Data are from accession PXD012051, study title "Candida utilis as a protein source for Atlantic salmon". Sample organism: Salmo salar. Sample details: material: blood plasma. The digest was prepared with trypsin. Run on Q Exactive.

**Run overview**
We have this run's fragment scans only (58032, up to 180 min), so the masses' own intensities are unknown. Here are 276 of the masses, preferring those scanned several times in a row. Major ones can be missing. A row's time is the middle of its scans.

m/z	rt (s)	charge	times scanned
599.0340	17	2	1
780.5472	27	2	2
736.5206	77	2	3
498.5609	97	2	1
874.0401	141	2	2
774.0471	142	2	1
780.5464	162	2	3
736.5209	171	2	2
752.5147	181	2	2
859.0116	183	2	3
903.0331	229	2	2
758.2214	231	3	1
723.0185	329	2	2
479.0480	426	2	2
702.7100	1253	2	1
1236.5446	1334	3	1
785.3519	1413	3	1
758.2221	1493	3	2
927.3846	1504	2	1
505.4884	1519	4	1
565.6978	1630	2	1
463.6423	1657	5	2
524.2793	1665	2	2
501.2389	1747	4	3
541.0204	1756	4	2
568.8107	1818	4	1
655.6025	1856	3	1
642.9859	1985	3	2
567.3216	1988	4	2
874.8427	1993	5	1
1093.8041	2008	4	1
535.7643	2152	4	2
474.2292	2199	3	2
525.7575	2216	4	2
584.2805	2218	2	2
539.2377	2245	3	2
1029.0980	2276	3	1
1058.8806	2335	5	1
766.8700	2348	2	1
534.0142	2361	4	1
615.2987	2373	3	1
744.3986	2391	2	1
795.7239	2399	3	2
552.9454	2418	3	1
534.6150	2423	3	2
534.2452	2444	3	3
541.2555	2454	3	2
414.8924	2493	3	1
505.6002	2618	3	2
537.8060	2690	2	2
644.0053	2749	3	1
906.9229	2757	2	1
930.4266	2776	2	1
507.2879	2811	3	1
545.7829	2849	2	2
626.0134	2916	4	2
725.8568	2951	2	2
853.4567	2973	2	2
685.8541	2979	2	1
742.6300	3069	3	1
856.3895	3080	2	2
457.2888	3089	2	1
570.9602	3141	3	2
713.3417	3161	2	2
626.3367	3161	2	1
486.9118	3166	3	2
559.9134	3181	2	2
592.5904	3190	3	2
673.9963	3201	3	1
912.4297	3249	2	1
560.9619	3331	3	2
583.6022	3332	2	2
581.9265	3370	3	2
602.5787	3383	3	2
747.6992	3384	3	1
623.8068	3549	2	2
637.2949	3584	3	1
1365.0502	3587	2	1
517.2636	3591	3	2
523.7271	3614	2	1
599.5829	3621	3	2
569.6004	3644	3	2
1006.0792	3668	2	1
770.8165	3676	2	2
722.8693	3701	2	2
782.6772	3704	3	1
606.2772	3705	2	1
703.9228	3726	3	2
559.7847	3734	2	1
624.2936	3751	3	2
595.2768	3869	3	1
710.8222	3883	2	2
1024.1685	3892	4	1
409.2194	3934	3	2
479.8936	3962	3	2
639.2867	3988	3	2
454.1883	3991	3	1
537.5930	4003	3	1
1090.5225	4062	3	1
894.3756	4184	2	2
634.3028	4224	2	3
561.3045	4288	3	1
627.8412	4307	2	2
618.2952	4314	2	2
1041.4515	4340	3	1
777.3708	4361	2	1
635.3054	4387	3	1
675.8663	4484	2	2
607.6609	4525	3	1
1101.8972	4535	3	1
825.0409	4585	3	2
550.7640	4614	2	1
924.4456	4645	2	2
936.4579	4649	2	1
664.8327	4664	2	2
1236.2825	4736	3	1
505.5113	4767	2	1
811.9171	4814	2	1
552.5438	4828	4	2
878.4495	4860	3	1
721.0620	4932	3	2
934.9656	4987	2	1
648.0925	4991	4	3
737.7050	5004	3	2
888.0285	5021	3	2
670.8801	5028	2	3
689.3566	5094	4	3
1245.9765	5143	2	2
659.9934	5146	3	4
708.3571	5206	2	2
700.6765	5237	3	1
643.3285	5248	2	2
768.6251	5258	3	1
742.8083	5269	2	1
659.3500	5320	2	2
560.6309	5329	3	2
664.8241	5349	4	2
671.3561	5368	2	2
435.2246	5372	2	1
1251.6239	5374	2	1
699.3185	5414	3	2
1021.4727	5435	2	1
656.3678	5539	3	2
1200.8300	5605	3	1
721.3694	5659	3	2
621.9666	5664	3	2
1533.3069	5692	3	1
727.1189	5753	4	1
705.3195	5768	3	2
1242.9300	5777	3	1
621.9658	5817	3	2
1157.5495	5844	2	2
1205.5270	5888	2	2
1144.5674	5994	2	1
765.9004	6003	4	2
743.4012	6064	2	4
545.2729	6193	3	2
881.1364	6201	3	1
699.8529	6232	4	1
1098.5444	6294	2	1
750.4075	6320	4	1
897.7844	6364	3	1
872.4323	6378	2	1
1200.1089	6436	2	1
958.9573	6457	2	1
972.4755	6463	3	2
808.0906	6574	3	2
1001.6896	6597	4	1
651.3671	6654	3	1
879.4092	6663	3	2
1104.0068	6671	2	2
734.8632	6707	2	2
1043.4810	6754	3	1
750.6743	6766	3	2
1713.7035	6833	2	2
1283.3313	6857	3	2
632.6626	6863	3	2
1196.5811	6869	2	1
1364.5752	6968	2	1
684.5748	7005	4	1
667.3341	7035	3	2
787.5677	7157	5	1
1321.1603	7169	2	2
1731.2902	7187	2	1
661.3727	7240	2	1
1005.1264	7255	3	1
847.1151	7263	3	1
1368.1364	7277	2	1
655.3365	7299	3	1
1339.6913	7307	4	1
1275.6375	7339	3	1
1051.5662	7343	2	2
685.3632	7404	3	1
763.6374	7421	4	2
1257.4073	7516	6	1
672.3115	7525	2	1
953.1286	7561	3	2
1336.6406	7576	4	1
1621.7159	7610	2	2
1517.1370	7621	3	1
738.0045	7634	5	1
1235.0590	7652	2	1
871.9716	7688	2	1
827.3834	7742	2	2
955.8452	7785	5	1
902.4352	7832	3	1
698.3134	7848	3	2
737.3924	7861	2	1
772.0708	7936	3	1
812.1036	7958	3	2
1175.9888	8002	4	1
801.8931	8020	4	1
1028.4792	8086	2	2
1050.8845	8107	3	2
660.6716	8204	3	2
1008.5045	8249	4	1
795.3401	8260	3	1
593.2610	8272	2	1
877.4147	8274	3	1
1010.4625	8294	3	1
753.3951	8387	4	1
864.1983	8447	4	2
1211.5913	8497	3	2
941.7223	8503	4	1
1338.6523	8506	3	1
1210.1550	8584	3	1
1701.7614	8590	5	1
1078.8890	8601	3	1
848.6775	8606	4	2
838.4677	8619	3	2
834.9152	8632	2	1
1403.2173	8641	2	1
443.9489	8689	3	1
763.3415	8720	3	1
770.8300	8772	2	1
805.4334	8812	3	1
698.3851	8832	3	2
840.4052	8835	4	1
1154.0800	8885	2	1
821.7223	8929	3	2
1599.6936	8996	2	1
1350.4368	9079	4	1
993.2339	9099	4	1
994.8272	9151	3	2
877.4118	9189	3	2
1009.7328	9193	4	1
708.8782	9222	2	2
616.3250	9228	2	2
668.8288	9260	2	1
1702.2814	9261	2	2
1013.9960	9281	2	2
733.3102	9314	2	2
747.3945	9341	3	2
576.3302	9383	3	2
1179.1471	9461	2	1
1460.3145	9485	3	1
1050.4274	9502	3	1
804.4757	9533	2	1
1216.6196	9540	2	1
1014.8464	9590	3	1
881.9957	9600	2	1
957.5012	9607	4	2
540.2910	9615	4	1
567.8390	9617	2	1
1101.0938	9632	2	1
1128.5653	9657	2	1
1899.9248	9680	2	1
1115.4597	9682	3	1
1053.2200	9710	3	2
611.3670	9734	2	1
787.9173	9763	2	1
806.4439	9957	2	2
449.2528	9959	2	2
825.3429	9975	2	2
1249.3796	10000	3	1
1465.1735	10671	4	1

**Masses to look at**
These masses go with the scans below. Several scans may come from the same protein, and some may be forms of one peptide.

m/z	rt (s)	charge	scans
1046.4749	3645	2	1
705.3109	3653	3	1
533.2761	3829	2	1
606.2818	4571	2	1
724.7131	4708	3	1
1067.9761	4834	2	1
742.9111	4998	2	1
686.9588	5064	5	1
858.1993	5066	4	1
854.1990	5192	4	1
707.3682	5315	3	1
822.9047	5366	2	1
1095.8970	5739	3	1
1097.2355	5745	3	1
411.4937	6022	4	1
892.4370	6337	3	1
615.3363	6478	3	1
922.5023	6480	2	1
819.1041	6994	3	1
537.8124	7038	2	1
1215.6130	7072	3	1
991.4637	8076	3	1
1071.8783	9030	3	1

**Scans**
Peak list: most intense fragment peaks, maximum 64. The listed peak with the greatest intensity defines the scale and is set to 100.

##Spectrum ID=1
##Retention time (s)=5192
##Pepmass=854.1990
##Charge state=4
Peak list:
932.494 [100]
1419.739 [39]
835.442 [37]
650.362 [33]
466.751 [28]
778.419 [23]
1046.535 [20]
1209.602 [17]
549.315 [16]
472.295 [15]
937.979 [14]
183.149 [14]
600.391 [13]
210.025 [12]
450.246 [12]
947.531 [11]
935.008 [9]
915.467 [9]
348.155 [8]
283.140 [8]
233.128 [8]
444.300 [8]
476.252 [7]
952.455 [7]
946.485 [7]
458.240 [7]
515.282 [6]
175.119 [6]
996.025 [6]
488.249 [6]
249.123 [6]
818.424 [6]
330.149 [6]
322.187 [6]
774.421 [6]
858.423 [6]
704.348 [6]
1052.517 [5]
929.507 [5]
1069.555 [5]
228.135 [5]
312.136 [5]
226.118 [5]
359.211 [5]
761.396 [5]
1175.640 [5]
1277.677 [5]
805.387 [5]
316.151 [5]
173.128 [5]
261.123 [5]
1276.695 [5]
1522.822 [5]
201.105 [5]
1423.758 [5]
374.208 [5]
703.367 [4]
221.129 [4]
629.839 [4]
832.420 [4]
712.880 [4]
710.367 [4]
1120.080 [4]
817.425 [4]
What it could be:
  KVMIKPYSPMTFVQTDKPIYNPGQTVQFR [0.99]
From: Alpha-2-macroglobulin isoform X2 (LOC106612536, A0ABM3FAW6)
Assignments: 932.494 -> y8 | 1419.739 -> y12 | 835.442 -> y7 | 650.362 -> y5 | 466.751 -> y8^2 | 778.419 -> y6 | 1046.535 -> y9 | 1209.602 -> y10 | 549.315 -> y4 | 472.295 -> b4 | 937.979 -> y16-NH3^2 | 600.391 -> b5 | 450.246 -> y3 | 947.531 -> b8 | 915.467 -> y8-NH3 | 348.155 -> int PYS | 283.140 -> int PGQ | 233.128 -> int PY-CO | 444.300 -> a4 | 476.252 -> int KPYS | 946.485 -> y16^2 | 458.240 -> y8-NH3^2 | 175.119 -> y1 | 996.025 -> y17^2 | 488.249 -> int PIYN | 249.123 -> int TF | 330.149 -> int PMT | 322.187 -> y2 | 774.421 -> y13^2 | 704.348 -> int PMTFVQ | 1069.555 -> y18^2 | 228.135 -> int VQ | 312.136 -> int PMT-H2O | 359.211 -> b3 | 761.396 -> y6-NH3 | 1175.640 -> b10 | 261.123 -> int PY | 1522.822 -> b13 | 1423.758 -> b12 | 374.208 -> int PIY | 703.367 -> b12-H2O^2 | 221.129 -> int TF-CO | 629.839 -> b11-H2O^2 | 710.367 -> y12^2 | 1120.080 -> y19^2 | 817.425 -> y7-H2O

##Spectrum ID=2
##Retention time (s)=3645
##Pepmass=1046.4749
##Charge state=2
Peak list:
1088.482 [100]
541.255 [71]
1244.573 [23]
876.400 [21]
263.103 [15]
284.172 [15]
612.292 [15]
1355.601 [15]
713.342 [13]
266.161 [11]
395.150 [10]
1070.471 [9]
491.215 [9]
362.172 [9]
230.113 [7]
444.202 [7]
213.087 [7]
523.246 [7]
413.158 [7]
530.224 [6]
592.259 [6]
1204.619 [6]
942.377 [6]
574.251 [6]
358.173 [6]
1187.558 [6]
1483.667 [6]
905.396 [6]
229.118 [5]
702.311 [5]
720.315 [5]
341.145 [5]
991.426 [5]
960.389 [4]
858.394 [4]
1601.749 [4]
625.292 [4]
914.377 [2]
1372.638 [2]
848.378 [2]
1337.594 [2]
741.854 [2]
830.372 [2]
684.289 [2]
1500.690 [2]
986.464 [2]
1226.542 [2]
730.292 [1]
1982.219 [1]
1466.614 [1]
What it could be:
  FDVETQQGVPDYTAPC[+57.0215]HK [0.99]
From: Alpha-2-macroglobulin isoform X2 (LOC106612536, A0ABM3FAW6)
Assignments: 1088.482 -> y9 | 541.255 -> y4 | 1244.573 -> y11 | 876.400 -> y7 | 263.103 -> b2 | 284.172 -> y2 | 612.292 -> y5 | 1355.601 -> y12-NH3 | 713.342 -> y6 | 266.161 -> y2-H2O | 395.150 -> int PC[+57.0215]H | 1070.471 -> y9-H2O | 491.215 -> b4 | 362.172 -> b3 | 230.113 -> int TQ | 444.202 -> y3 | 213.087 -> int PD | 523.246 -> y4-H2O | 592.259 -> b5 | 574.251 -> b5-H2O | 358.173 -> int TQQ | 1187.558 -> y10 | 1483.667 -> y13-NH3 | 905.396 -> b8 | 229.118 -> int VE | 702.311 -> b6-H2O | 720.315 -> b6 | 991.426 -> y8 | 858.394 -> y7-H2O | 1601.749 -> y14 | 1372.638 -> y12 | 848.378 -> b7 | 741.854 -> y13-H2O^2 | 830.372 -> b7-H2O | 1500.690 -> y13 | 986.464 -> b9-H2O | 1226.542 -> y11-H2O

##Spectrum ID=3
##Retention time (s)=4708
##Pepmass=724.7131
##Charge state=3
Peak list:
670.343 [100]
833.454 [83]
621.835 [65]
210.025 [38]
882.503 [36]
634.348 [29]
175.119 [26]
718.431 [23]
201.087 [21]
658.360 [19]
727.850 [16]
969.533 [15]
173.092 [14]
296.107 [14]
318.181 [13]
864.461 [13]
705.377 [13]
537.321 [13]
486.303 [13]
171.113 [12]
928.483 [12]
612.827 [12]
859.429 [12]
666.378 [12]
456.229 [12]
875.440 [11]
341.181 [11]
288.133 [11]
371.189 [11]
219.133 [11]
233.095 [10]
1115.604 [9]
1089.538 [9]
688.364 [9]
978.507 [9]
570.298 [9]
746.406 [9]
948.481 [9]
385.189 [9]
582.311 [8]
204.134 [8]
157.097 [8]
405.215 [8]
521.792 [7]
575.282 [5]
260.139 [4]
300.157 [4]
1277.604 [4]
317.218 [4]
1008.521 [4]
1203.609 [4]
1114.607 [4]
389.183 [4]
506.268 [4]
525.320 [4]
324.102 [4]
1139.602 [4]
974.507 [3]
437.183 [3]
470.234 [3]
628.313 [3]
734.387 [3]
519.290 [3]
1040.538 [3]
What it could be:
  AEVELC[+57.0215]RPLRN[+0.9840]DVLISMR [0.90]
From: Alpha-2-macroglobulin isoform X2 (LOC106612536, A0ABM3FAW6)
Assignments: 670.343 -> b11^2 | 833.454 -> y7 | 175.119 -> y1 | 718.431 -> y6 | 201.087 -> b2 | 727.850 -> b12^2 | 173.092 -> a2 | 928.483 -> y15-NH3^2 | 612.827 -> b10^2 | 948.481 -> y8 | 300.157 -> b3 | 506.268 -> y4

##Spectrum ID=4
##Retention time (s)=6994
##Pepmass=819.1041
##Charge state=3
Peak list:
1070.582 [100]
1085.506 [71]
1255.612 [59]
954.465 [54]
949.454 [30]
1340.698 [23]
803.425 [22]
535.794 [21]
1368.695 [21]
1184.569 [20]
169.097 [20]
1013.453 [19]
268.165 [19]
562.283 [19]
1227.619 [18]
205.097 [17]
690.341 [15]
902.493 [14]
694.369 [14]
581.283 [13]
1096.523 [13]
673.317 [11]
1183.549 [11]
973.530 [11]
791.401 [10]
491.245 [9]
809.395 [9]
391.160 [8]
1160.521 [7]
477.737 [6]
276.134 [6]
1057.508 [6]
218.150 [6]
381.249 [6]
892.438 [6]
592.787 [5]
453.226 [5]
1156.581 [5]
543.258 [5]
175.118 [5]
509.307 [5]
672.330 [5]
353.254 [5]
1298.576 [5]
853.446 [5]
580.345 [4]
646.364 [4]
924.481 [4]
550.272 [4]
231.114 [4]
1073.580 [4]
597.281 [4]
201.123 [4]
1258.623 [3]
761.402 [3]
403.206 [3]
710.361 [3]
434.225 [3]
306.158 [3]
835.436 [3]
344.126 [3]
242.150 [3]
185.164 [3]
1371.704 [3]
What it could be:
  QETPRPVYMVAIPAVIQAGSEAK [0.90]
From: a variant or close relative of Alpha-2-macroglobulin isoform X2 (LOC106612536, A0ABM3FAW6)
Assignments: 1070.582 -> y11 | 1085.506 -> b9-NH3 | 1255.612 -> b11-NH3 | 954.465 -> b8-NH3 | 803.425 -> y8 | 535.794 -> y11^2 | 1368.695 -> b12-NH3 | 1184.569 -> b10-NH3 | 169.097 -> int PA | 268.165 -> int PAV | 562.283 -> y6 | 690.341 -> y7 | 902.493 -> y9 | 673.317 -> y7-NH3 | 973.530 -> y10 | 791.401 -> b7-NH3 | 491.245 -> y5 | 477.737 -> b8-NH3^2 | 218.150 -> y2 | 381.249 -> int VAIP | 592.787 -> b10-NH3^2 | 543.258 -> b9-NH3^2 | 509.307 -> int PAVIQ | 672.330 -> y7-H2O | 580.345 -> int PAVIQA | 231.114 -> int MV | 201.123 -> y2-NH3 | 434.225 -> y4 | 242.150 -> int IQ

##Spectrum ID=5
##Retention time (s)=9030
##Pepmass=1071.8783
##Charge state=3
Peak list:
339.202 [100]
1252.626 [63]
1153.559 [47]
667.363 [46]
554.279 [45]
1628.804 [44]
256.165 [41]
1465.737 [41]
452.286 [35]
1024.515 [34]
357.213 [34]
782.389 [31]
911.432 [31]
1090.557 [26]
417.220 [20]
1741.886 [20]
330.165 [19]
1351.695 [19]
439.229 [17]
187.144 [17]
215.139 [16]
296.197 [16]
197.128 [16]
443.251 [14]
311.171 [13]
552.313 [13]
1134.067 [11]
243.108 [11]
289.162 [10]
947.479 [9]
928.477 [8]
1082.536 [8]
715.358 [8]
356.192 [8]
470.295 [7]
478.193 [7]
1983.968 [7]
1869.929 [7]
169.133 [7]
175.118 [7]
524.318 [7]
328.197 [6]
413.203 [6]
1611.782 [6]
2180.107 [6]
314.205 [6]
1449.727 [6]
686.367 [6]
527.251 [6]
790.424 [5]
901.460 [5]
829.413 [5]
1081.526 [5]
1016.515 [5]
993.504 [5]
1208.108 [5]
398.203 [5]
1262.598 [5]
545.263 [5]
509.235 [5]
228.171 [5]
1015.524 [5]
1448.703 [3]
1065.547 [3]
What it could be:
  [+43.0058]-VITLDTNFSPVNQLYNVVELEDIHQNR [0.90]
From: Alpha-2-macroglobulin isoform X2 (LOC106612536, A0ABM3FAW6)
Assignments: 339.202 -> b3-H2O | 1252.626 -> y10 | 1153.559 -> y9 | 667.363 -> y5 | 554.279 -> y4 | 1628.804 -> y13 | 256.165 -> b2 | 1465.737 -> y12 | 452.286 -> b4-H2O | 1024.515 -> y8 | 357.213 -> b3 | 782.389 -> y6 | 911.432 -> y7 | 1090.557 -> y18^2 | 417.220 -> y3 | 1741.886 -> y14 | 330.165 -> int TLD | 1351.695 -> y11 | 439.229 -> int PVNQ | 187.144 -> int IT-CO | 215.139 -> int IT | 197.128 -> int PV | 443.251 -> int ITLD | 311.171 -> int PVN | 552.313 -> int PVNQL | 1134.067 -> y19^2 | 243.108 -> int NQ | 289.162 -> y2 | 947.479 -> b8 | 356.192 -> int NQL | 470.295 -> b4 | 478.193 -> int DTNF | 1983.968 -> y16 | 1869.929 -> y15 | 169.133 -> int PV-CO | 175.118 -> y1 | 1611.782 -> y13-NH3 | 2180.107 -> y18 | 686.367 -> b6 | 398.203 -> int SPVN | 228.171 -> a2 | 1448.703 -> y12-NH3

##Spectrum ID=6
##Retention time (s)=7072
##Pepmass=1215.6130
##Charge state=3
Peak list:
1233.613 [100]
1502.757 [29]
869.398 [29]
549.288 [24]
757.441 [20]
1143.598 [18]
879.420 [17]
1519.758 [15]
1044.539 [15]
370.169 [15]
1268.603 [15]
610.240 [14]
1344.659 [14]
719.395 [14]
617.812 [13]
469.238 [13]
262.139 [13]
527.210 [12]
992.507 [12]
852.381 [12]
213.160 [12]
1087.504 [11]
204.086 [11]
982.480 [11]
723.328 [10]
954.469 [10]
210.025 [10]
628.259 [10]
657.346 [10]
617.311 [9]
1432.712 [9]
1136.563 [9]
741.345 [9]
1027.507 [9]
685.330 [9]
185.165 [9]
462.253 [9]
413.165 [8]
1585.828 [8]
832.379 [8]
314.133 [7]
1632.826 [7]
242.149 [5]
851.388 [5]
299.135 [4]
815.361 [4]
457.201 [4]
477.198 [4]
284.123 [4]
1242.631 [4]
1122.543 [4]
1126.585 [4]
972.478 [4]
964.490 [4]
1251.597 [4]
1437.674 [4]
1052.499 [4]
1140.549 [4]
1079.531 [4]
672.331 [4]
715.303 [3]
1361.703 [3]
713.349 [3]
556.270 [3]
What it could be:
  VLVEFSPSNAVPGEENTLQLSAQPGSLC[+57.0215]GLSTVDK isolated at M+1 [0.75]
  VLVEFSPSNAVPGEEN[+0.9840]TLQLSAQPGSLC[+57.0215]GLSTVDK [0.10]
From: a variant or close relative of Alpha-2-macroglobulin isoform X2 (LOC106612536, A0ABM3FAW6)
Assignments for the first candidate: 1233.613 -> y12 | 549.288 -> y5 | 1143.598 -> b11 | 879.420 -> y8 | 1044.539 -> b10 | 370.169 -> int PSNA | 719.395 -> y7 | 617.812 -> y12^2 M+1 | 469.238 -> int PSNAV | 262.139 -> y2 | 527.210 -> int PGEEN | 992.507 -> y9 | 213.160 -> b2 | 628.259 -> int PGEENT | 617.311 -> y12^2 | 1432.712 -> y14 | 1136.563 -> y11 | 1027.507 -> b10-NH3 | 185.165 -> a2 | 462.253 -> y4 | 413.165 -> int PGEE | 1632.826 -> y16 | 242.149 -> int LQ | 299.135 -> int PSN | 284.123 -> int PGE | 1126.585 -> b11-NH3 | 1079.531 -> y10 | 672.331 -> y13-H2O^2

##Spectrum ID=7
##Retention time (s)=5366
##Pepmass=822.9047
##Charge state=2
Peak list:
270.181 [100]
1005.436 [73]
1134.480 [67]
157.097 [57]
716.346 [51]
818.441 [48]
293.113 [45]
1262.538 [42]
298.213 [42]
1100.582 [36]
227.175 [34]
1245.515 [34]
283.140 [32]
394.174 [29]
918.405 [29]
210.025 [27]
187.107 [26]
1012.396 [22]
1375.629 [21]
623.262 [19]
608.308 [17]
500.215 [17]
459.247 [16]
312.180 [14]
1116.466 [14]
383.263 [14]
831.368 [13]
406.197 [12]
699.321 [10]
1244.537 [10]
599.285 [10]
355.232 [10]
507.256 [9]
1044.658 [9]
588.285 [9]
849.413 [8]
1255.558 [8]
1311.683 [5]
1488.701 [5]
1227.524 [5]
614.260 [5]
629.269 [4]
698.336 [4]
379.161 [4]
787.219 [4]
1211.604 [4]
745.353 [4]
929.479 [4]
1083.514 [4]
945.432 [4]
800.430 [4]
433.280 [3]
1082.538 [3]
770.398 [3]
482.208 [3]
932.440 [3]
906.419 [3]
What it could be:
  [+43.0058]-ILLQESSDQEFHR [0.90]
From: Alpha-2-macroglobulin isoform X2 (LOC106612536, A0ABM3FAW6)
Assignments: 270.181 -> b2 | 1005.436 -> y8 | 1134.480 -> y9 | 157.097 -> b1 | 716.346 -> y5 | 1262.538 -> y10 | 227.175 -> int LL | 1245.515 -> y10-NH3 | 918.405 -> y7 | 1375.629 -> y11 | 623.262 -> y10-NH3^2 | 459.247 -> y3 | 312.180 -> y2 | 1116.466 -> y9-H2O | 383.263 -> b3 | 831.368 -> y6 | 699.321 -> y5-NH3 | 1244.537 -> y10-H2O | 355.232 -> int LLQ | 588.285 -> y4 | 1488.701 -> y12 | 698.336 -> y5-H2O

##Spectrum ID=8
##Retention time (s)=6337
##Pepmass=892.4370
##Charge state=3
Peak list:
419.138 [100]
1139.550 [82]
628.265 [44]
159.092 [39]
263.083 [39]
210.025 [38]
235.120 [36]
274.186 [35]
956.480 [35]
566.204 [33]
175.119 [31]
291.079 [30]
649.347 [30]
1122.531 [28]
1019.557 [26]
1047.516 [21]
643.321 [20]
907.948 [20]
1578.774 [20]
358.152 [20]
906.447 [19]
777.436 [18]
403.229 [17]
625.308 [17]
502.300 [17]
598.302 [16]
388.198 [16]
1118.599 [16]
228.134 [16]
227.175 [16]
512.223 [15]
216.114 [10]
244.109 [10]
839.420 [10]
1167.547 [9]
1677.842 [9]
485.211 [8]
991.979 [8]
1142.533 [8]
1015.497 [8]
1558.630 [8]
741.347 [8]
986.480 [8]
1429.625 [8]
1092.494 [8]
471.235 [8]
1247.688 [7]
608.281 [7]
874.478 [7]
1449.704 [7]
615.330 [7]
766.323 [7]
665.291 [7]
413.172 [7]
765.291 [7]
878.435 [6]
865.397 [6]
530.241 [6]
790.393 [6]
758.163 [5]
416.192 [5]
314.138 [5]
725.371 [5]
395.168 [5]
What it could be:
  C[+39.9949]FQFQAPHVKSDEVQNFKVEVR [0.75]
From: a variant or close relative of Alpha-2-macroglobulin isoform X2 (LOC106612536, A0ABM3FAW6), if the peptide is right
Assignments: 419.138 -> b3 | 263.083 -> a2 | 274.186 -> y2 | 566.204 -> b4 | 175.119 -> y1 | 291.079 -> b2 | 1019.557 -> y8 | 403.229 -> y3 | 502.300 -> y4 | 1247.688 -> y10 | 874.478 -> y7-NH3 | 615.330 -> y10-H2O^2 | 765.291 -> b6 | 725.371 -> y12^2

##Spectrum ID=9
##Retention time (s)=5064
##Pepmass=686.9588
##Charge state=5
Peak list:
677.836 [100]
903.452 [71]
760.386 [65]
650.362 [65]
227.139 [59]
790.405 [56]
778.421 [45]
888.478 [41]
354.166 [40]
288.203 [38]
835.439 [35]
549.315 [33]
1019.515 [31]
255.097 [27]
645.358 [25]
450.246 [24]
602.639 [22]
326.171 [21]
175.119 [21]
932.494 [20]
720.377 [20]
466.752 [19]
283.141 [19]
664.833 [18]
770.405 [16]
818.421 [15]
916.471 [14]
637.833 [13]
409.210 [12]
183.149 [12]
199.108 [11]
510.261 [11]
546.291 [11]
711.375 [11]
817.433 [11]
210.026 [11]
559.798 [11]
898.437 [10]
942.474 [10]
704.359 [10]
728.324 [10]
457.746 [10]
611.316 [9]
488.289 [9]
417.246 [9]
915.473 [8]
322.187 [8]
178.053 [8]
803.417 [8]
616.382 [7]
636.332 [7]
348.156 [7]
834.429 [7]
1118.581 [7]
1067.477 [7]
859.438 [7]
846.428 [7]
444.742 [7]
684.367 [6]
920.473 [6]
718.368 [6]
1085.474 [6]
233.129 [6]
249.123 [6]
What it could be:
  KVM[+15.9949]IKPYSPMTFVQTDKPIYNPGQTVQFR isolated at M+1 [0.55]
  KVM[+15.9949]IKPYSPMTFVQ[+0.9840]TDKPIYNPGQTVQFR [0.20]
From: Alpha-2-macroglobulin isoform X2 (LOC106612536, A0ABM3FAW6), if the peptide is right
Assignments for the first candidate: 650.362 -> y5 | 778.421 -> y6 | 835.439 -> y7 | 549.315 -> y4 | 450.246 -> y3 | 175.119 -> y1 | 932.494 -> y8 | 720.377 -> b12^2 | 466.752 -> y8^2 | 283.141 -> int PGQ | 818.421 -> y7-NH3 | 916.471 -> y8-NH3 M+1 | 637.833 -> b11-H2O^2 | 711.375 -> b12-H2O^2 | 817.433 -> y7-H2O | 457.746 -> y8-H2O^2 | 611.316 -> int PGQTVQ | 488.289 -> b4 | 915.473 -> y8-NH3 | 322.187 -> y2 | 616.382 -> b5 | 348.156 -> int PYS

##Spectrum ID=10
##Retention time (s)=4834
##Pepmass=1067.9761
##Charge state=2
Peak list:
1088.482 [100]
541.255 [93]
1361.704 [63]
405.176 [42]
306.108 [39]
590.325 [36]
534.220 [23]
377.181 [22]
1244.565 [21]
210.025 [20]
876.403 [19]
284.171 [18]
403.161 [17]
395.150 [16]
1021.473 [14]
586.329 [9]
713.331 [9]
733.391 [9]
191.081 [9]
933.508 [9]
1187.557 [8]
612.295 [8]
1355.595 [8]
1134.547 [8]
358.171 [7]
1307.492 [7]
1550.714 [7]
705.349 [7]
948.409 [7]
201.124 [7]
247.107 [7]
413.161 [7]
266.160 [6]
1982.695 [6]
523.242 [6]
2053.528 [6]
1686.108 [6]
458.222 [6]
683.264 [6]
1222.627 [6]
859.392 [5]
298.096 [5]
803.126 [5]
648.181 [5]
Relative to scan 2, this peptide measures about 43.00 Da heavier. The peaks in common include scan 2's y2, y4, y5, y7, y9, y10 and y11. Shifted by that mass: that scan's b2 to 306.108, b3 to 405.176, b4 to 534.220, b8 to 948.409.
What it could be:
  [+43.0058]-FDVETQQGVPDYTAPC[+57.0215]HK [0.90]
From: Alpha-2-macroglobulin isoform X2 (LOC106612536, A0ABM3FAW6)
Assignments: 1088.482 -> y9 | 541.255 -> y4 | 405.176 -> b3 | 306.108 -> b2 | 534.220 -> b4 | 377.181 -> a3 | 1244.565 -> y11 | 876.403 -> y7 | 284.171 -> y2 | 395.150 -> int PC[+57.0215]H | 191.081 -> b1 | 1187.557 -> y10 | 612.295 -> y5 | 1355.595 -> y12-NH3 | 358.171 -> int TQQ | 948.409 -> b8 | 266.160 -> y2-H2O | 523.242 -> y4-H2O | 458.222 -> int VETQ | 298.096 -> int C[+57.0215]H

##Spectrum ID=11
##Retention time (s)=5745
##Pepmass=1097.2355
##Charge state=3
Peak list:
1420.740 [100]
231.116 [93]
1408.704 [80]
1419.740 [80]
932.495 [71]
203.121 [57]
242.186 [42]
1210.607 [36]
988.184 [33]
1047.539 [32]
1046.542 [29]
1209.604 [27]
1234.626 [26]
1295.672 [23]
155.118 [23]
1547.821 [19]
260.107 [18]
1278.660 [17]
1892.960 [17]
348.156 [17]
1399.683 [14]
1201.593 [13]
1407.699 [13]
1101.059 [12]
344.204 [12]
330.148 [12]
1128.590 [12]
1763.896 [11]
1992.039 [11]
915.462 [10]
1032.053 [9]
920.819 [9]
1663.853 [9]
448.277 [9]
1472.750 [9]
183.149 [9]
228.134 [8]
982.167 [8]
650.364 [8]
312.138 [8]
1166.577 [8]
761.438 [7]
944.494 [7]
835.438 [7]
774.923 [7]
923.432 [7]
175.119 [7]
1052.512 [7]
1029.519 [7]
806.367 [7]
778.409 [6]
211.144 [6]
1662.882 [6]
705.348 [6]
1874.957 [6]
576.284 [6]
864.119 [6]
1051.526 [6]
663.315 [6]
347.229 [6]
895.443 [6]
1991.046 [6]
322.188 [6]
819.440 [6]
What it could be:
  VMIKPYSPMTFVQTDKPIYNP[+15.9949]GQTVNFR isolated at M+2 [0.30]
  VMIKPYSPMTFVQTDKP[+15.9949]IYNPGQTVNFR isolated at M+2 [0.05]
From: a variant or close relative of Alpha-2-macroglobulin isoform X2 (LOC106612536, A0ABM3FAW6), if the peptide is right
Assignments for the first candidate: 231.116 -> b2 | 1408.704 -> y24^2 | 203.121 -> a2 | 1047.539 -> b9 | 1295.672 -> b11 | 348.156 -> int PYS | 1399.683 -> y24-H2O^2 | 344.204 -> b3 | 330.148 -> int PMT | 1472.750 -> y25^2 | 228.134 -> b4-NH3^2 | 982.167 -> y25^3 | 312.138 -> int PMT-H2O | 175.119 -> y1 | 1029.519 -> b9-H2O | 576.284 -> int PMTFV | 322.188 -> y2 | 819.440 -> b7

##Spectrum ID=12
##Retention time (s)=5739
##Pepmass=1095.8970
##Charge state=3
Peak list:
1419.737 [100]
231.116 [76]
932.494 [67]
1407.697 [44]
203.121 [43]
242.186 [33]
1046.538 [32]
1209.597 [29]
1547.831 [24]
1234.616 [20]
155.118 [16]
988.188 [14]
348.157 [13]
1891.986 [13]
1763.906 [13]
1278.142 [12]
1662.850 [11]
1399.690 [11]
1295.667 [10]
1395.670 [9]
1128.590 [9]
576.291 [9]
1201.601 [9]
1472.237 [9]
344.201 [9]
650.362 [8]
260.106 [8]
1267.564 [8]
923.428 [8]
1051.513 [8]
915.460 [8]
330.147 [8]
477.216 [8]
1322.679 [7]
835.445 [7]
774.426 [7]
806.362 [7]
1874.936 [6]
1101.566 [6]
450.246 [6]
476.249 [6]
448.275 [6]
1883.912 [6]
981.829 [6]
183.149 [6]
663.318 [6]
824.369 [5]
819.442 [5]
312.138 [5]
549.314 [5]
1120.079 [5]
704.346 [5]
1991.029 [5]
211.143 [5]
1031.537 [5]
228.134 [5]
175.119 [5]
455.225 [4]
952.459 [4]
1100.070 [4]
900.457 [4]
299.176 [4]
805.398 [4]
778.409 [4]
Against scan 1, the neutral mass is about 128.10 Da lighter. Shared peaks include scan 1's y5, y7, y8, y9, y10, y12, y13^2 and y19^2. Moved by the same mass: scan 1's b3 to 231.116 (b2 here), b4 to 344.201 (b3 here), b8 to 819.442 (b7 here).
What it could be:
  VMIKPYSPMTFVQTDKPIYNPGQTVQFR [0.99]
From: Alpha-2-macroglobulin isoform X2 (LOC106612536, A0ABM3FAW6)
Assignments: 1419.737 -> y12 | 231.116 -> b2 | 932.494 -> y8 | 1407.697 -> y24^2 | 203.121 -> a2 | 242.186 -> int IK | 1046.538 -> y9 | 1209.597 -> y10 | 1547.831 -> y13 | 348.157 -> int PYS | 1763.906 -> y15 | 1662.850 -> y14 | 344.201 -> b3 | 650.362 -> y5 | 915.460 -> y8-NH3 | 330.147 -> int PMT | 477.216 -> int PMTF | 1322.679 -> y11 | 835.445 -> y7 | 774.426 -> y13^2 | 1874.936 -> y16-NH3 | 450.246 -> y3 | 476.249 -> int KPYS | 183.149 -> int PI-CO | 819.442 -> b7 | 312.138 -> int PMT-H2O | 549.314 -> y4 | 1120.079 -> y19^2 | 704.346 -> int PMTFVQ | 1991.029 -> y17 | 211.143 -> int PI | 228.134 -> int VQ | 175.119 -> y1

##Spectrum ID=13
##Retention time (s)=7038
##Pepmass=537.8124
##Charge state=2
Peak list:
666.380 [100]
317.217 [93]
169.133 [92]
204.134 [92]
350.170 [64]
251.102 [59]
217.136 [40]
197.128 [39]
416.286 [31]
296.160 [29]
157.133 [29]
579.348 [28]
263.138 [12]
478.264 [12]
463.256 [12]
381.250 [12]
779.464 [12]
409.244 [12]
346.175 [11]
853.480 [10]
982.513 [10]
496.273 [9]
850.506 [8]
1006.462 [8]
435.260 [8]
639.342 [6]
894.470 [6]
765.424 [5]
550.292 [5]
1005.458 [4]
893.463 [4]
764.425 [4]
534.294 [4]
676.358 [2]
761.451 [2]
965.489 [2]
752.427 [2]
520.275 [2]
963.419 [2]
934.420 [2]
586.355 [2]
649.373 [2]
What it could be:
  [-17.0265]-QIALSYVIGK [0.99]
From: Alpha-2-macroglobulin isoform X2 (LOC106612536, A0ABM3FAW6)
Assignments: 666.380 -> y6 | 317.217 -> y3 | 204.134 -> y2 | 350.170 -> int SYV | 251.102 -> int SY | 197.128 -> a2 | 416.286 -> y4 | 296.160 -> b3 | 579.348 -> y5 | 263.138 -> int YV | 478.264 -> b5-H2O | 463.256 -> int LSYV | 381.250 -> a4 | 779.464 -> y7 | 409.244 -> b4 | 853.480 -> b8-H2O | 496.273 -> b5 | 850.506 -> y8 | 761.451 -> y7-H2O

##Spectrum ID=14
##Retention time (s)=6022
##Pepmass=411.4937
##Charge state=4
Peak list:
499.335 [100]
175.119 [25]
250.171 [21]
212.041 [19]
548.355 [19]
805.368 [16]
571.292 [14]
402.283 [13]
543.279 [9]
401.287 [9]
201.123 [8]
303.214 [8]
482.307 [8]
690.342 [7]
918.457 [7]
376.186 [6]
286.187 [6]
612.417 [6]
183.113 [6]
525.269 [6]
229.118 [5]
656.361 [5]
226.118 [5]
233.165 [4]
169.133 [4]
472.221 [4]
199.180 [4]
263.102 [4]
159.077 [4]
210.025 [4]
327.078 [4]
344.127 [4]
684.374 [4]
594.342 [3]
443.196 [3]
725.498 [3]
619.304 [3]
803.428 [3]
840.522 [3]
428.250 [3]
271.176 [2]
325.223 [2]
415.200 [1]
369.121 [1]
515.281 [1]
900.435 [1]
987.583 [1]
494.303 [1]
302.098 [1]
What it could be:
  LDADKIFDLLPVK[+27.9949]K [0.40]
From: a variant or close relative of Alpha-2-macroglobulin isoform X2 (LOC106612536, A0ABM3FAW6), if the peptide is right
Assignments: 543.279 -> b5 | 201.123 -> a2 | 918.457 -> b8 | 612.417 -> y5 | 525.269 -> b5-H2O | 229.118 -> b2 | 656.361 -> b6 | 725.498 -> y6 | 803.428 -> b7 | 840.522 -> y7 | 515.281 -> a5 | 900.435 -> b8-H2O | 987.583 -> y8 | 494.303 -> y8^2

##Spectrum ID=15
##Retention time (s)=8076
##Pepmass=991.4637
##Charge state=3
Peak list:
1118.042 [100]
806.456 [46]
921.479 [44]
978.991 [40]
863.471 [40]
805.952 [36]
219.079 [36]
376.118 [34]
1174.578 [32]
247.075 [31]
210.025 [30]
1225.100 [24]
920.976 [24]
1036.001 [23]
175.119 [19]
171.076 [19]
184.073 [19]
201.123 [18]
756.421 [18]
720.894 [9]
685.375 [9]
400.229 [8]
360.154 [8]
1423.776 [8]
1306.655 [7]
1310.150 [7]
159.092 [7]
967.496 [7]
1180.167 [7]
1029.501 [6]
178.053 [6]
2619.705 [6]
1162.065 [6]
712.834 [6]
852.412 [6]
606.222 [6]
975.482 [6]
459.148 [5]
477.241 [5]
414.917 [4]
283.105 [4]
What it could be:
  DMEFTIYDDDDVAPFLVGLEERPQR isolated at M+2 [0.90]
From: Proteasome subunit alpha type (PSA1, B5X6P1)
Assignments: 806.456 -> y14^2 M+1 | 921.479 -> y16^2 M+1 | 863.471 -> y15^2 | 805.952 -> y14^2 | 219.079 -> a2 | 376.118 -> b3 | 247.075 -> b2 | 920.976 -> y16^2 | 1036.001 -> y18^2 | 175.119 -> y1 | 756.421 -> y13^2 | 720.894 -> y12^2 | 685.375 -> y5 | 400.229 -> y3 | 1423.776 -> y12-NH3 | 967.496 -> y8-NH3 | 606.222 -> b5-H2O

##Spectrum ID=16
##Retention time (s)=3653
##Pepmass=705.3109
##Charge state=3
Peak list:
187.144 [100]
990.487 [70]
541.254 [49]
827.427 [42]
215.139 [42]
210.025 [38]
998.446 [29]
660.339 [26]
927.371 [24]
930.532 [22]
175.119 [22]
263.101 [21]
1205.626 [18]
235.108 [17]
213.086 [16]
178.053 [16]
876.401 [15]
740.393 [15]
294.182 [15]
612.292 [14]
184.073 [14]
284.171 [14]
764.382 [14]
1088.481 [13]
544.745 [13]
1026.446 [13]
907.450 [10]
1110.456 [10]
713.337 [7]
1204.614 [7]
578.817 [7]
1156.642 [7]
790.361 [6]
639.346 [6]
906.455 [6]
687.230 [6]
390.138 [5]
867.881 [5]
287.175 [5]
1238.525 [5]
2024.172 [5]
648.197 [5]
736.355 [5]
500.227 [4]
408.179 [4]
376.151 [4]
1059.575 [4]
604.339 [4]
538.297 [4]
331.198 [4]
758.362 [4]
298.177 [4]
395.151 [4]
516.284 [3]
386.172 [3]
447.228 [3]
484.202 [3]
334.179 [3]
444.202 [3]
Against scan 2, the neutral mass is about 21.98 Da heavier. Recurring here: scan 2's b2, y2, y3, y4, y5, y6, y7 and y9. Shifted by that mass: scan 2's b8 to 927.371.
What it could be:
  FDVETQQGVPDYTAPC[+57.0215]HK with a sodium ion in place of a proton (+21.982 Da); the site is not settled [0.90]
From: Alpha-2-macroglobulin isoform X2 (LOC106612536, A0ABM3FAW6)
Assignments: 541.254 -> y4 | 998.446 -> a9 | 927.371 -> b8 | 263.101 -> b2 | 235.108 -> a2 | 876.401 -> y7 | 612.292 -> y5 | 284.171 -> y2 | 1088.481 -> y9 | 544.745 -> y9^2 | 1026.446 -> b9 | 713.337 -> y6 | 867.881 -> y15-H2O^2 | 1238.525 -> b11 | 376.151 -> int PDY | 395.151 -> int PC[+57.0215]H | 334.179 -> a3 | 444.202 -> y3

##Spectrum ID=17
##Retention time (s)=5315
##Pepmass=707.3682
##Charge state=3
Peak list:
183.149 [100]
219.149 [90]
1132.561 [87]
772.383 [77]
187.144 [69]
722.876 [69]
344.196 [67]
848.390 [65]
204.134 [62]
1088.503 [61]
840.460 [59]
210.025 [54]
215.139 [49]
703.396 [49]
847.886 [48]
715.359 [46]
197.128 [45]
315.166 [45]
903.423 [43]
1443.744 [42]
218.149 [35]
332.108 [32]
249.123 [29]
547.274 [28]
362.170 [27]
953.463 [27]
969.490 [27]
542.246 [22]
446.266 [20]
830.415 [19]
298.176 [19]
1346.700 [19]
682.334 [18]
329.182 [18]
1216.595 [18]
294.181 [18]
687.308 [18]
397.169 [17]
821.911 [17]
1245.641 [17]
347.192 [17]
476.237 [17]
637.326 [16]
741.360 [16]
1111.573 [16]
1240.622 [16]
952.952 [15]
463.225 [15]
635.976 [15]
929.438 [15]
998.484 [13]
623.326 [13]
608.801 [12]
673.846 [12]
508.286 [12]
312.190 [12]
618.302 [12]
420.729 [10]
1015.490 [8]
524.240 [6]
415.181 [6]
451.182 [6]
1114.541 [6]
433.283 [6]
What it could be:
  LTFVDTPTIYEHGSIIEGK [0.99]
From: Alpha-2-macroglobulin isoform X2 (LOC106612536, A0ABM3FAW6)
Assignments: 1132.561 -> y10 | 772.383 -> b14-H2O^2 | 187.144 -> a2 | 344.196 -> b3-H2O | 204.134 -> y2 | 840.460 -> y8 | 215.139 -> b2 | 703.396 -> y7 | 197.128 -> b2-H2O | 315.166 -> y3-H2O | 1443.744 -> y13 | 249.123 -> int TF | 362.170 -> int FVD | 969.490 -> y9 | 446.266 -> y4 | 830.415 -> y15^2 | 1346.700 -> y12 | 294.181 -> int PTI-H2O | 821.911 -> y15-NH3^2 | 1245.641 -> y11 | 741.360 -> int PTIYEH | 623.326 -> y11^2 | 673.846 -> y12^2 | 312.190 -> int PTI | 420.729 -> y8^2 | 415.181 -> int DTPT | 1114.541 -> y10-H2O

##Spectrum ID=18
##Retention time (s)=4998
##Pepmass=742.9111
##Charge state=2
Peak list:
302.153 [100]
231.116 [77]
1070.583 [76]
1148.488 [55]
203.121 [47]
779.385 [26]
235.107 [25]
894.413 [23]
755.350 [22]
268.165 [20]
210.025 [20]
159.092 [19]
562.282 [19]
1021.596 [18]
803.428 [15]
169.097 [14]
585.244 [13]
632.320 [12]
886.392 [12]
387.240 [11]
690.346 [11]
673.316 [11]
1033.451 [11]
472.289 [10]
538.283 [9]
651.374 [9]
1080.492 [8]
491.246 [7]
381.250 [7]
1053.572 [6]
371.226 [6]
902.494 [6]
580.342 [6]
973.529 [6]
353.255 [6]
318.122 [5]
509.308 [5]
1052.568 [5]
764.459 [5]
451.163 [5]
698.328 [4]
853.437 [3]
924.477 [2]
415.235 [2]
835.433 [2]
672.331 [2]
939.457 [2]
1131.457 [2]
Relative to scan 4, this peptide measures about 970.48 Da lighter. The peaks in common include that scan's y5, y6, y7, y8, y9, y10 and y11.
What it could be:
  MVAIPAVIQAGSEAK [0.99]
From: Alpha-2-macroglobulin isoform X2 (LOC106612536, A0ABM3FAW6)
Assignments: 302.153 -> b3 | 231.116 -> b2 | 1070.583 -> y11 | 203.121 -> a2 | 268.165 -> int PAV | 562.282 -> y6 | 803.428 -> y8 | 169.097 -> int PA | 387.240 -> a4 | 690.346 -> y7 | 673.316 -> y7-NH3 | 491.246 -> y5 | 381.250 -> int VAIP | 1053.572 -> y11-H2O M+1 | 902.494 -> y9 | 580.342 -> int PAVIQA | 973.529 -> y10 | 509.308 -> int PAVIQ | 1052.568 -> y11-H2O | 415.235 -> b4 | 672.331 -> y7-H2O

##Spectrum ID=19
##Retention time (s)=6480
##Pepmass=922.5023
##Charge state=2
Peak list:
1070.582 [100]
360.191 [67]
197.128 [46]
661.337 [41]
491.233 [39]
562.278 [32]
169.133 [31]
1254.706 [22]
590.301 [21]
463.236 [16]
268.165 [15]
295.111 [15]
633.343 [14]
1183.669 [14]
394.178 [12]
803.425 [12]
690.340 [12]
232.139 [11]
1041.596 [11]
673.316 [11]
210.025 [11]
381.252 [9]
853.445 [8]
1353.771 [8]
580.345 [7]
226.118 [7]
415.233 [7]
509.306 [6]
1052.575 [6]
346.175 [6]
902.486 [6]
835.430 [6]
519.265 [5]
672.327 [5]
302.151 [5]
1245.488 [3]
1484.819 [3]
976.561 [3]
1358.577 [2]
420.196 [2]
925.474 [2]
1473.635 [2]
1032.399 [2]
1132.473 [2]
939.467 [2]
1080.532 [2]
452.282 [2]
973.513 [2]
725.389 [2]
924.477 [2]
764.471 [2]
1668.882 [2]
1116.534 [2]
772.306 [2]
Compared with scan 18, the neutral mass is about 359.18 Da heavier. Recurring here: scan 18's y6, y7, y8, y9 and y11. Moved by the same mass: that scan's b2 to 590.301 (b5 here), b3 to 661.337 (b6 here).
What it could be:
  PVYMVAIPAVIQAGSEAK [0.99]
From: Alpha-2-macroglobulin isoform X2 (LOC106612536, A0ABM3FAW6)
Assignments: 1070.582 -> y11 | 360.191 -> b3 | 197.128 -> b2 | 661.337 -> b6 | 491.233 -> b4 | 562.278 -> y6 | 169.133 -> a2 | 1254.706 -> y13 | 590.301 -> b5 | 463.236 -> a4 | 268.165 -> int PAV | 295.111 -> int YM | 633.343 -> a6 | 1183.669 -> y12 | 394.178 -> int VYM | 803.425 -> y8 | 690.340 -> y7 | 673.316 -> y7-NH3 | 381.252 -> int VAIP | 1353.771 -> b13 | 580.345 -> int PAVIQA | 509.306 -> int PAVIQ | 1052.575 -> y11-H2O | 902.486 -> y9 | 672.327 -> y7-H2O | 302.151 -> int MVA | 1484.819 -> y15

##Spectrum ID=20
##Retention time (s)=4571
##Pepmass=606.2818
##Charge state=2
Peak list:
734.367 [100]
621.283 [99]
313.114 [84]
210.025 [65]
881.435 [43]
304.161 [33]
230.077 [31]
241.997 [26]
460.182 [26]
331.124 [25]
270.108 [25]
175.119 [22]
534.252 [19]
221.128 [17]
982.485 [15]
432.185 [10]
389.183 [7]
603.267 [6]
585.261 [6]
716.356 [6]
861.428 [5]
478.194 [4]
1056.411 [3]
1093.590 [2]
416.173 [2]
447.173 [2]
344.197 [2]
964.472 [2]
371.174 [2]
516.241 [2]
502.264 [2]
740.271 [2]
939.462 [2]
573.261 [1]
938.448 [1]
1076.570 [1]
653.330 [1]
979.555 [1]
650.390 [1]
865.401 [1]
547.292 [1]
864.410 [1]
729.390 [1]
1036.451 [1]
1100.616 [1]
What it could be:
  [+43.0058]-GETFLSTEER [0.90]
From: Alpha-2-macroglobulin isoform X2 (LOC106612536, A0ABM3FAW6)
Assignments: 734.367 -> y6 | 621.283 -> y5 | 313.114 -> b3-H2O | 881.435 -> y7 | 304.161 -> y2 | 230.077 -> b2 | 460.182 -> b4-H2O | 331.124 -> b3 | 175.119 -> y1 | 534.252 -> y4 | 982.485 -> y8 | 603.267 -> y5-H2O | 716.356 -> y6-H2O | 478.194 -> b4 | 416.173 -> y3-NH3 | 447.173 -> int STEE | 964.472 -> y8-H2O | 516.241 -> y4-H2O | 573.261 -> b5-H2O | 864.410 -> y7-NH3

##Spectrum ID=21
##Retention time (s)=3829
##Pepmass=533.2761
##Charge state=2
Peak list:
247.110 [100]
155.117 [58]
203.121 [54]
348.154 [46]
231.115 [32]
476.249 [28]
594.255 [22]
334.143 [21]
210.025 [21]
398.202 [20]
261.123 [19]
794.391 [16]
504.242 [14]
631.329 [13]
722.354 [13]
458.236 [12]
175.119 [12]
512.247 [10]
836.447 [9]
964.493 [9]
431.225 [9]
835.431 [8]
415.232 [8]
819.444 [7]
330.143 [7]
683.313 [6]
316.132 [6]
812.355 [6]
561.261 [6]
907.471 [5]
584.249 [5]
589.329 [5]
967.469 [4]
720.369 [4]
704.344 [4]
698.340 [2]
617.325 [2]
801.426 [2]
What it could be:
  VMIKPYSPM [0.99]
From: Alpha-2-macroglobulin isoform X2 (LOC106612536, A0ABM3FAW6)
Assignments: 247.110 -> y2 | 203.121 -> a2 | 348.154 -> int PYS | 231.115 -> b2 | 476.249 -> int KPYS | 594.255 -> y5 | 334.143 -> y3 | 261.123 -> int PY | 722.354 -> y6 | 835.431 -> y7 | 819.444 -> b7 | 330.143 -> int PYS-H2O | 316.132 -> y3-H2O | 704.344 -> y6-H2O | 801.426 -> b7-H2O

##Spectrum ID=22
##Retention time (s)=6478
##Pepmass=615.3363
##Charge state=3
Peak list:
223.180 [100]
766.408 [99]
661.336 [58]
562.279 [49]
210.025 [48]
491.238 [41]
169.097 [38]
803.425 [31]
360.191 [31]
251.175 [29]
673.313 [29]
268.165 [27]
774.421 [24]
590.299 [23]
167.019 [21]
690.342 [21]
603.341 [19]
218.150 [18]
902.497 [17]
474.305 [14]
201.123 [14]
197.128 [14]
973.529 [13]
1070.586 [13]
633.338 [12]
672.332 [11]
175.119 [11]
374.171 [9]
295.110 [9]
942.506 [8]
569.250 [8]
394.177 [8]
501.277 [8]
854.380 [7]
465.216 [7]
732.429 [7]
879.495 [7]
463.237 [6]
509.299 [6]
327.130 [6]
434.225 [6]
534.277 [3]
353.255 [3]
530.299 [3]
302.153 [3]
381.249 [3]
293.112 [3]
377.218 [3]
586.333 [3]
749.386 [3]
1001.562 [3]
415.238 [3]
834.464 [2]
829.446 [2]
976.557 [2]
The same neutral mass as scan 19, at another charge and at about the same time. Shared peaks include that scan's b3, b5, b6, y6, y7, y8, y9 and y11.
What it could be:
  PVYMVAIPAVIQAGSEAK [0.99]
From: Alpha-2-macroglobulin isoform X2 (LOC106612536, A0ABM3FAW6)
Assignments: 661.336 -> b6 | 562.279 -> y6 | 169.097 -> int PA | 803.425 -> y8 | 360.191 -> b3 | 673.313 -> y7-NH3 | 268.165 -> int PAV | 774.421 -> b7 | 590.299 -> b5 | 690.342 -> y7 | 218.150 -> y2 | 902.497 -> y9 | 201.123 -> y2-NH3 | 197.128 -> b2 | 973.529 -> y10 | 1070.586 -> y11 | 633.338 -> a6 | 672.332 -> y7-H2O | 295.110 -> int YM | 942.506 -> b9 | 394.177 -> int VYM | 465.216 -> int YMVA | 434.225 -> y4 | 302.153 -> int MVA | 381.249 -> int VAIP | 415.238 -> int MVAI

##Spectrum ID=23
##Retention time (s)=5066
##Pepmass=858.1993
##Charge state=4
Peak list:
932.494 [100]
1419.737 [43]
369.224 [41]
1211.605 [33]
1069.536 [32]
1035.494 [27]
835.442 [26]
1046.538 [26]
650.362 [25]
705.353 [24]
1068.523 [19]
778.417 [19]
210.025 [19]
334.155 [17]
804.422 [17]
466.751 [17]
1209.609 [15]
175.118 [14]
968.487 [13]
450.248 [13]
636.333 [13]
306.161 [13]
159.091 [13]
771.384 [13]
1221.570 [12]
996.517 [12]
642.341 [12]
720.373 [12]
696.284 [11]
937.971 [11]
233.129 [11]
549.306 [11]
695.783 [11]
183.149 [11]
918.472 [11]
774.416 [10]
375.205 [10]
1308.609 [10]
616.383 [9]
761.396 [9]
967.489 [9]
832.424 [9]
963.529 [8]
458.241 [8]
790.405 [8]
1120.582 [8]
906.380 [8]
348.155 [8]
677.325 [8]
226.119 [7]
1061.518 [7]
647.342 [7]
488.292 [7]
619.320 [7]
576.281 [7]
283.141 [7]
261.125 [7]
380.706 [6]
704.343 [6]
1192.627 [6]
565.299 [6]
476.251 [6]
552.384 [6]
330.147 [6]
Against scan 1, this peptide measures about 16.00 Da heavier. Shared peaks include that scan's y6, y7, y8, y8^2, y9, y10, y12 and y13^2. Moved by the same mass: scan 1's b3 to 375.205, b4 to 488.292, b5 to 616.383, b8 to 963.529.
What it could be:
  KVM[+15.9949]IKPYSPMTFVQTDKPIYNPGQTVQFR [0.99]
From: Alpha-2-macroglobulin isoform X2 (LOC106612536, A0ABM3FAW6)
Assignments: 932.494 -> y8 | 1419.737 -> y12 | 835.442 -> y7 | 1046.538 -> y9 | 650.362 -> y5 | 778.417 -> y6 | 466.751 -> y8^2 | 1209.609 -> y10 | 175.118 -> y1 | 450.248 -> y3 | 720.373 -> b12^2 | 937.971 -> y16-NH3^2 | 549.306 -> y4 | 774.416 -> y13^2 | 375.205 -> b3 | 616.383 -> b5 | 761.396 -> y6-NH3 | 963.529 -> b8 | 458.241 -> y8-NH3^2 | 348.155 -> int PYS | 488.292 -> b4 | 576.281 -> int PMTFV | 283.141 -> int PGQ | 261.125 -> int M[+15.9949]I | 380.706 -> y6-H2O^2 | 704.343 -> int PMTFVQ | 1192.627 -> b20^2 | 476.251 -> int KPYS | 552.384 -> b5-CH4SO | 330.147 -> int PMT
Another precursor seems to contribute: KFTGDEIQYGQSWTYEC[+57.0215]LPPR/3 at m/z 859.07, with 369.224 -> y3 | 642.341 -> y5 | 771.384 -> y6 | 1035.494 -> y8 | 1221.570 -> y9 | 1308.609 -> y10

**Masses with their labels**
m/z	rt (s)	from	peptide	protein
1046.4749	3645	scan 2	FDVETQQGVPDYTAPC[+57.0215]HK	Alpha-2-macroglobulin isoform X2 (A0ABM3FAW6)
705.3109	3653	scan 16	FDVETQQGVPDYTAPC[+57.0215]HK and a sodium ion in place of a proton (+21.982 Da), position not fixed by the fragments	Alpha-2-macroglobulin isoform X2 (A0ABM3FAW6)
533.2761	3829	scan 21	VMIKPYSPM	Alpha-2-macroglobulin isoform X2 (A0ABM3FAW6)
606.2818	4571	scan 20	[+43.0058]-GETFLSTEER	Alpha-2-macroglobulin isoform X2 (A0ABM3FAW6)
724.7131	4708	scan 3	AEVELC[+57.0215]RPLRN[+0.9840]DVLISMR	Alpha-2-macroglobulin isoform X2 (A0ABM3FAW6)
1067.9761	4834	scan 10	[+43.0058]-FDVETQQGVPDYTAPC[+57.0215]HK	Alpha-2-macroglobulin isoform X2 (A0ABM3FAW6)
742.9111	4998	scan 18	MVAIPAVIQAGSEAK	Alpha-2-macroglobulin isoform X2 (A0ABM3FAW6)
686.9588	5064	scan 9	KVM[+15.9949]IKPYSPMTFVQTDKPIYNPGQTVQFR isolated at M+1 (uncertain)	Alpha-2-macroglobulin isoform X2 (A0ABM3FAW6), if the peptide is right
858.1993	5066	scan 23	KVM[+15.9949]IKPYSPMTFVQTDKPIYNPGQTVQFR	Alpha-2-macroglobulin isoform X2 (A0ABM3FAW6)
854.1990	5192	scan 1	KVMIKPYSPMTFVQTDKPIYNPGQTVQFR	Alpha-2-macroglobulin isoform X2 (A0ABM3FAW6)
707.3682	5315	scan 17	LTFVDTPTIYEHGSIIEGK	Alpha-2-macroglobulin isoform X2 (A0ABM3FAW6)
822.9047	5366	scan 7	[+43.0058]-ILLQESSDQEFHR	Alpha-2-macroglobulin isoform X2 (A0ABM3FAW6)
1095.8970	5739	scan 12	VMIKPYSPMTFVQTDKPIYNPGQTVQFR	Alpha-2-macroglobulin isoform X2 (A0ABM3FAW6)
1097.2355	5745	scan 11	VMIKPYSPMTFVQTDKPIYNP[+15.9949]GQTVNFR isolated at M+2 (only a guess)	a variant or close relative of Alpha-2-macroglobulin isoform X2 (A0ABM3FAW6), if the peptide is right
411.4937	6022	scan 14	LDADKIFDLLPVK[+27.9949]K (only a guess)	a variant or close relative of Alpha-2-macroglobulin isoform X2 (A0ABM3FAW6), if the peptide is right
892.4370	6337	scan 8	C[+39.9949]FQFQAPHVKSDEVQNFKVEVR (uncertain)	a variant or close relative of Alpha-2-macroglobulin isoform X2 (A0ABM3FAW6), if the peptide is right
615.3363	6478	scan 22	PVYMVAIPAVIQAGSEAK	Alpha-2-macroglobulin isoform X2 (A0ABM3FAW6)
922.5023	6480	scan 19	PVYMVAIPAVIQAGSEAK	Alpha-2-macroglobulin isoform X2 (A0ABM3FAW6)
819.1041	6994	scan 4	QETPRPVYMVAIPAVIQAGSEAK	a variant or close relative of Alpha-2-macroglobulin isoform X2 (A0ABM3FAW6)
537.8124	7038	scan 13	[-17.0265]-QIALSYVIGK	Alpha-2-macroglobulin isoform X2 (A0ABM3FAW6)
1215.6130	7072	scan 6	VLVEFSPSNAVPGEENTLQLSAQPGSLC[+57.0215]GLSTVDK isolated at M+1 (uncertain)	a variant or close relative of Alpha-2-macroglobulin isoform X2 (A0ABM3FAW6)
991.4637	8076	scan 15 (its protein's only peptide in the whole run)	DMEFTIYDDDDVAPFLVGLEERPQR isolated at M+2	PSA1 (rests on one peptide)
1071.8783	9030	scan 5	[+43.0058]-VITLDTNFSPVNQLYNVVELEDIHQNR	Alpha-2-macroglobulin isoform X2 (A0ABM3FAW6)

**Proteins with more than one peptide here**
- Scans 1, 2, 3, 4, 5, 6, 7, 10, 12, 13, 16, 17, 18, 19, 20, 21, 22 and 23: 14 peptides of Alpha-2-macroglobulin isoform X2 (LOC106612536, A0ABM3FAW6) or of its close relatives. Scans 8, 9, 11 and 14 may belong here too.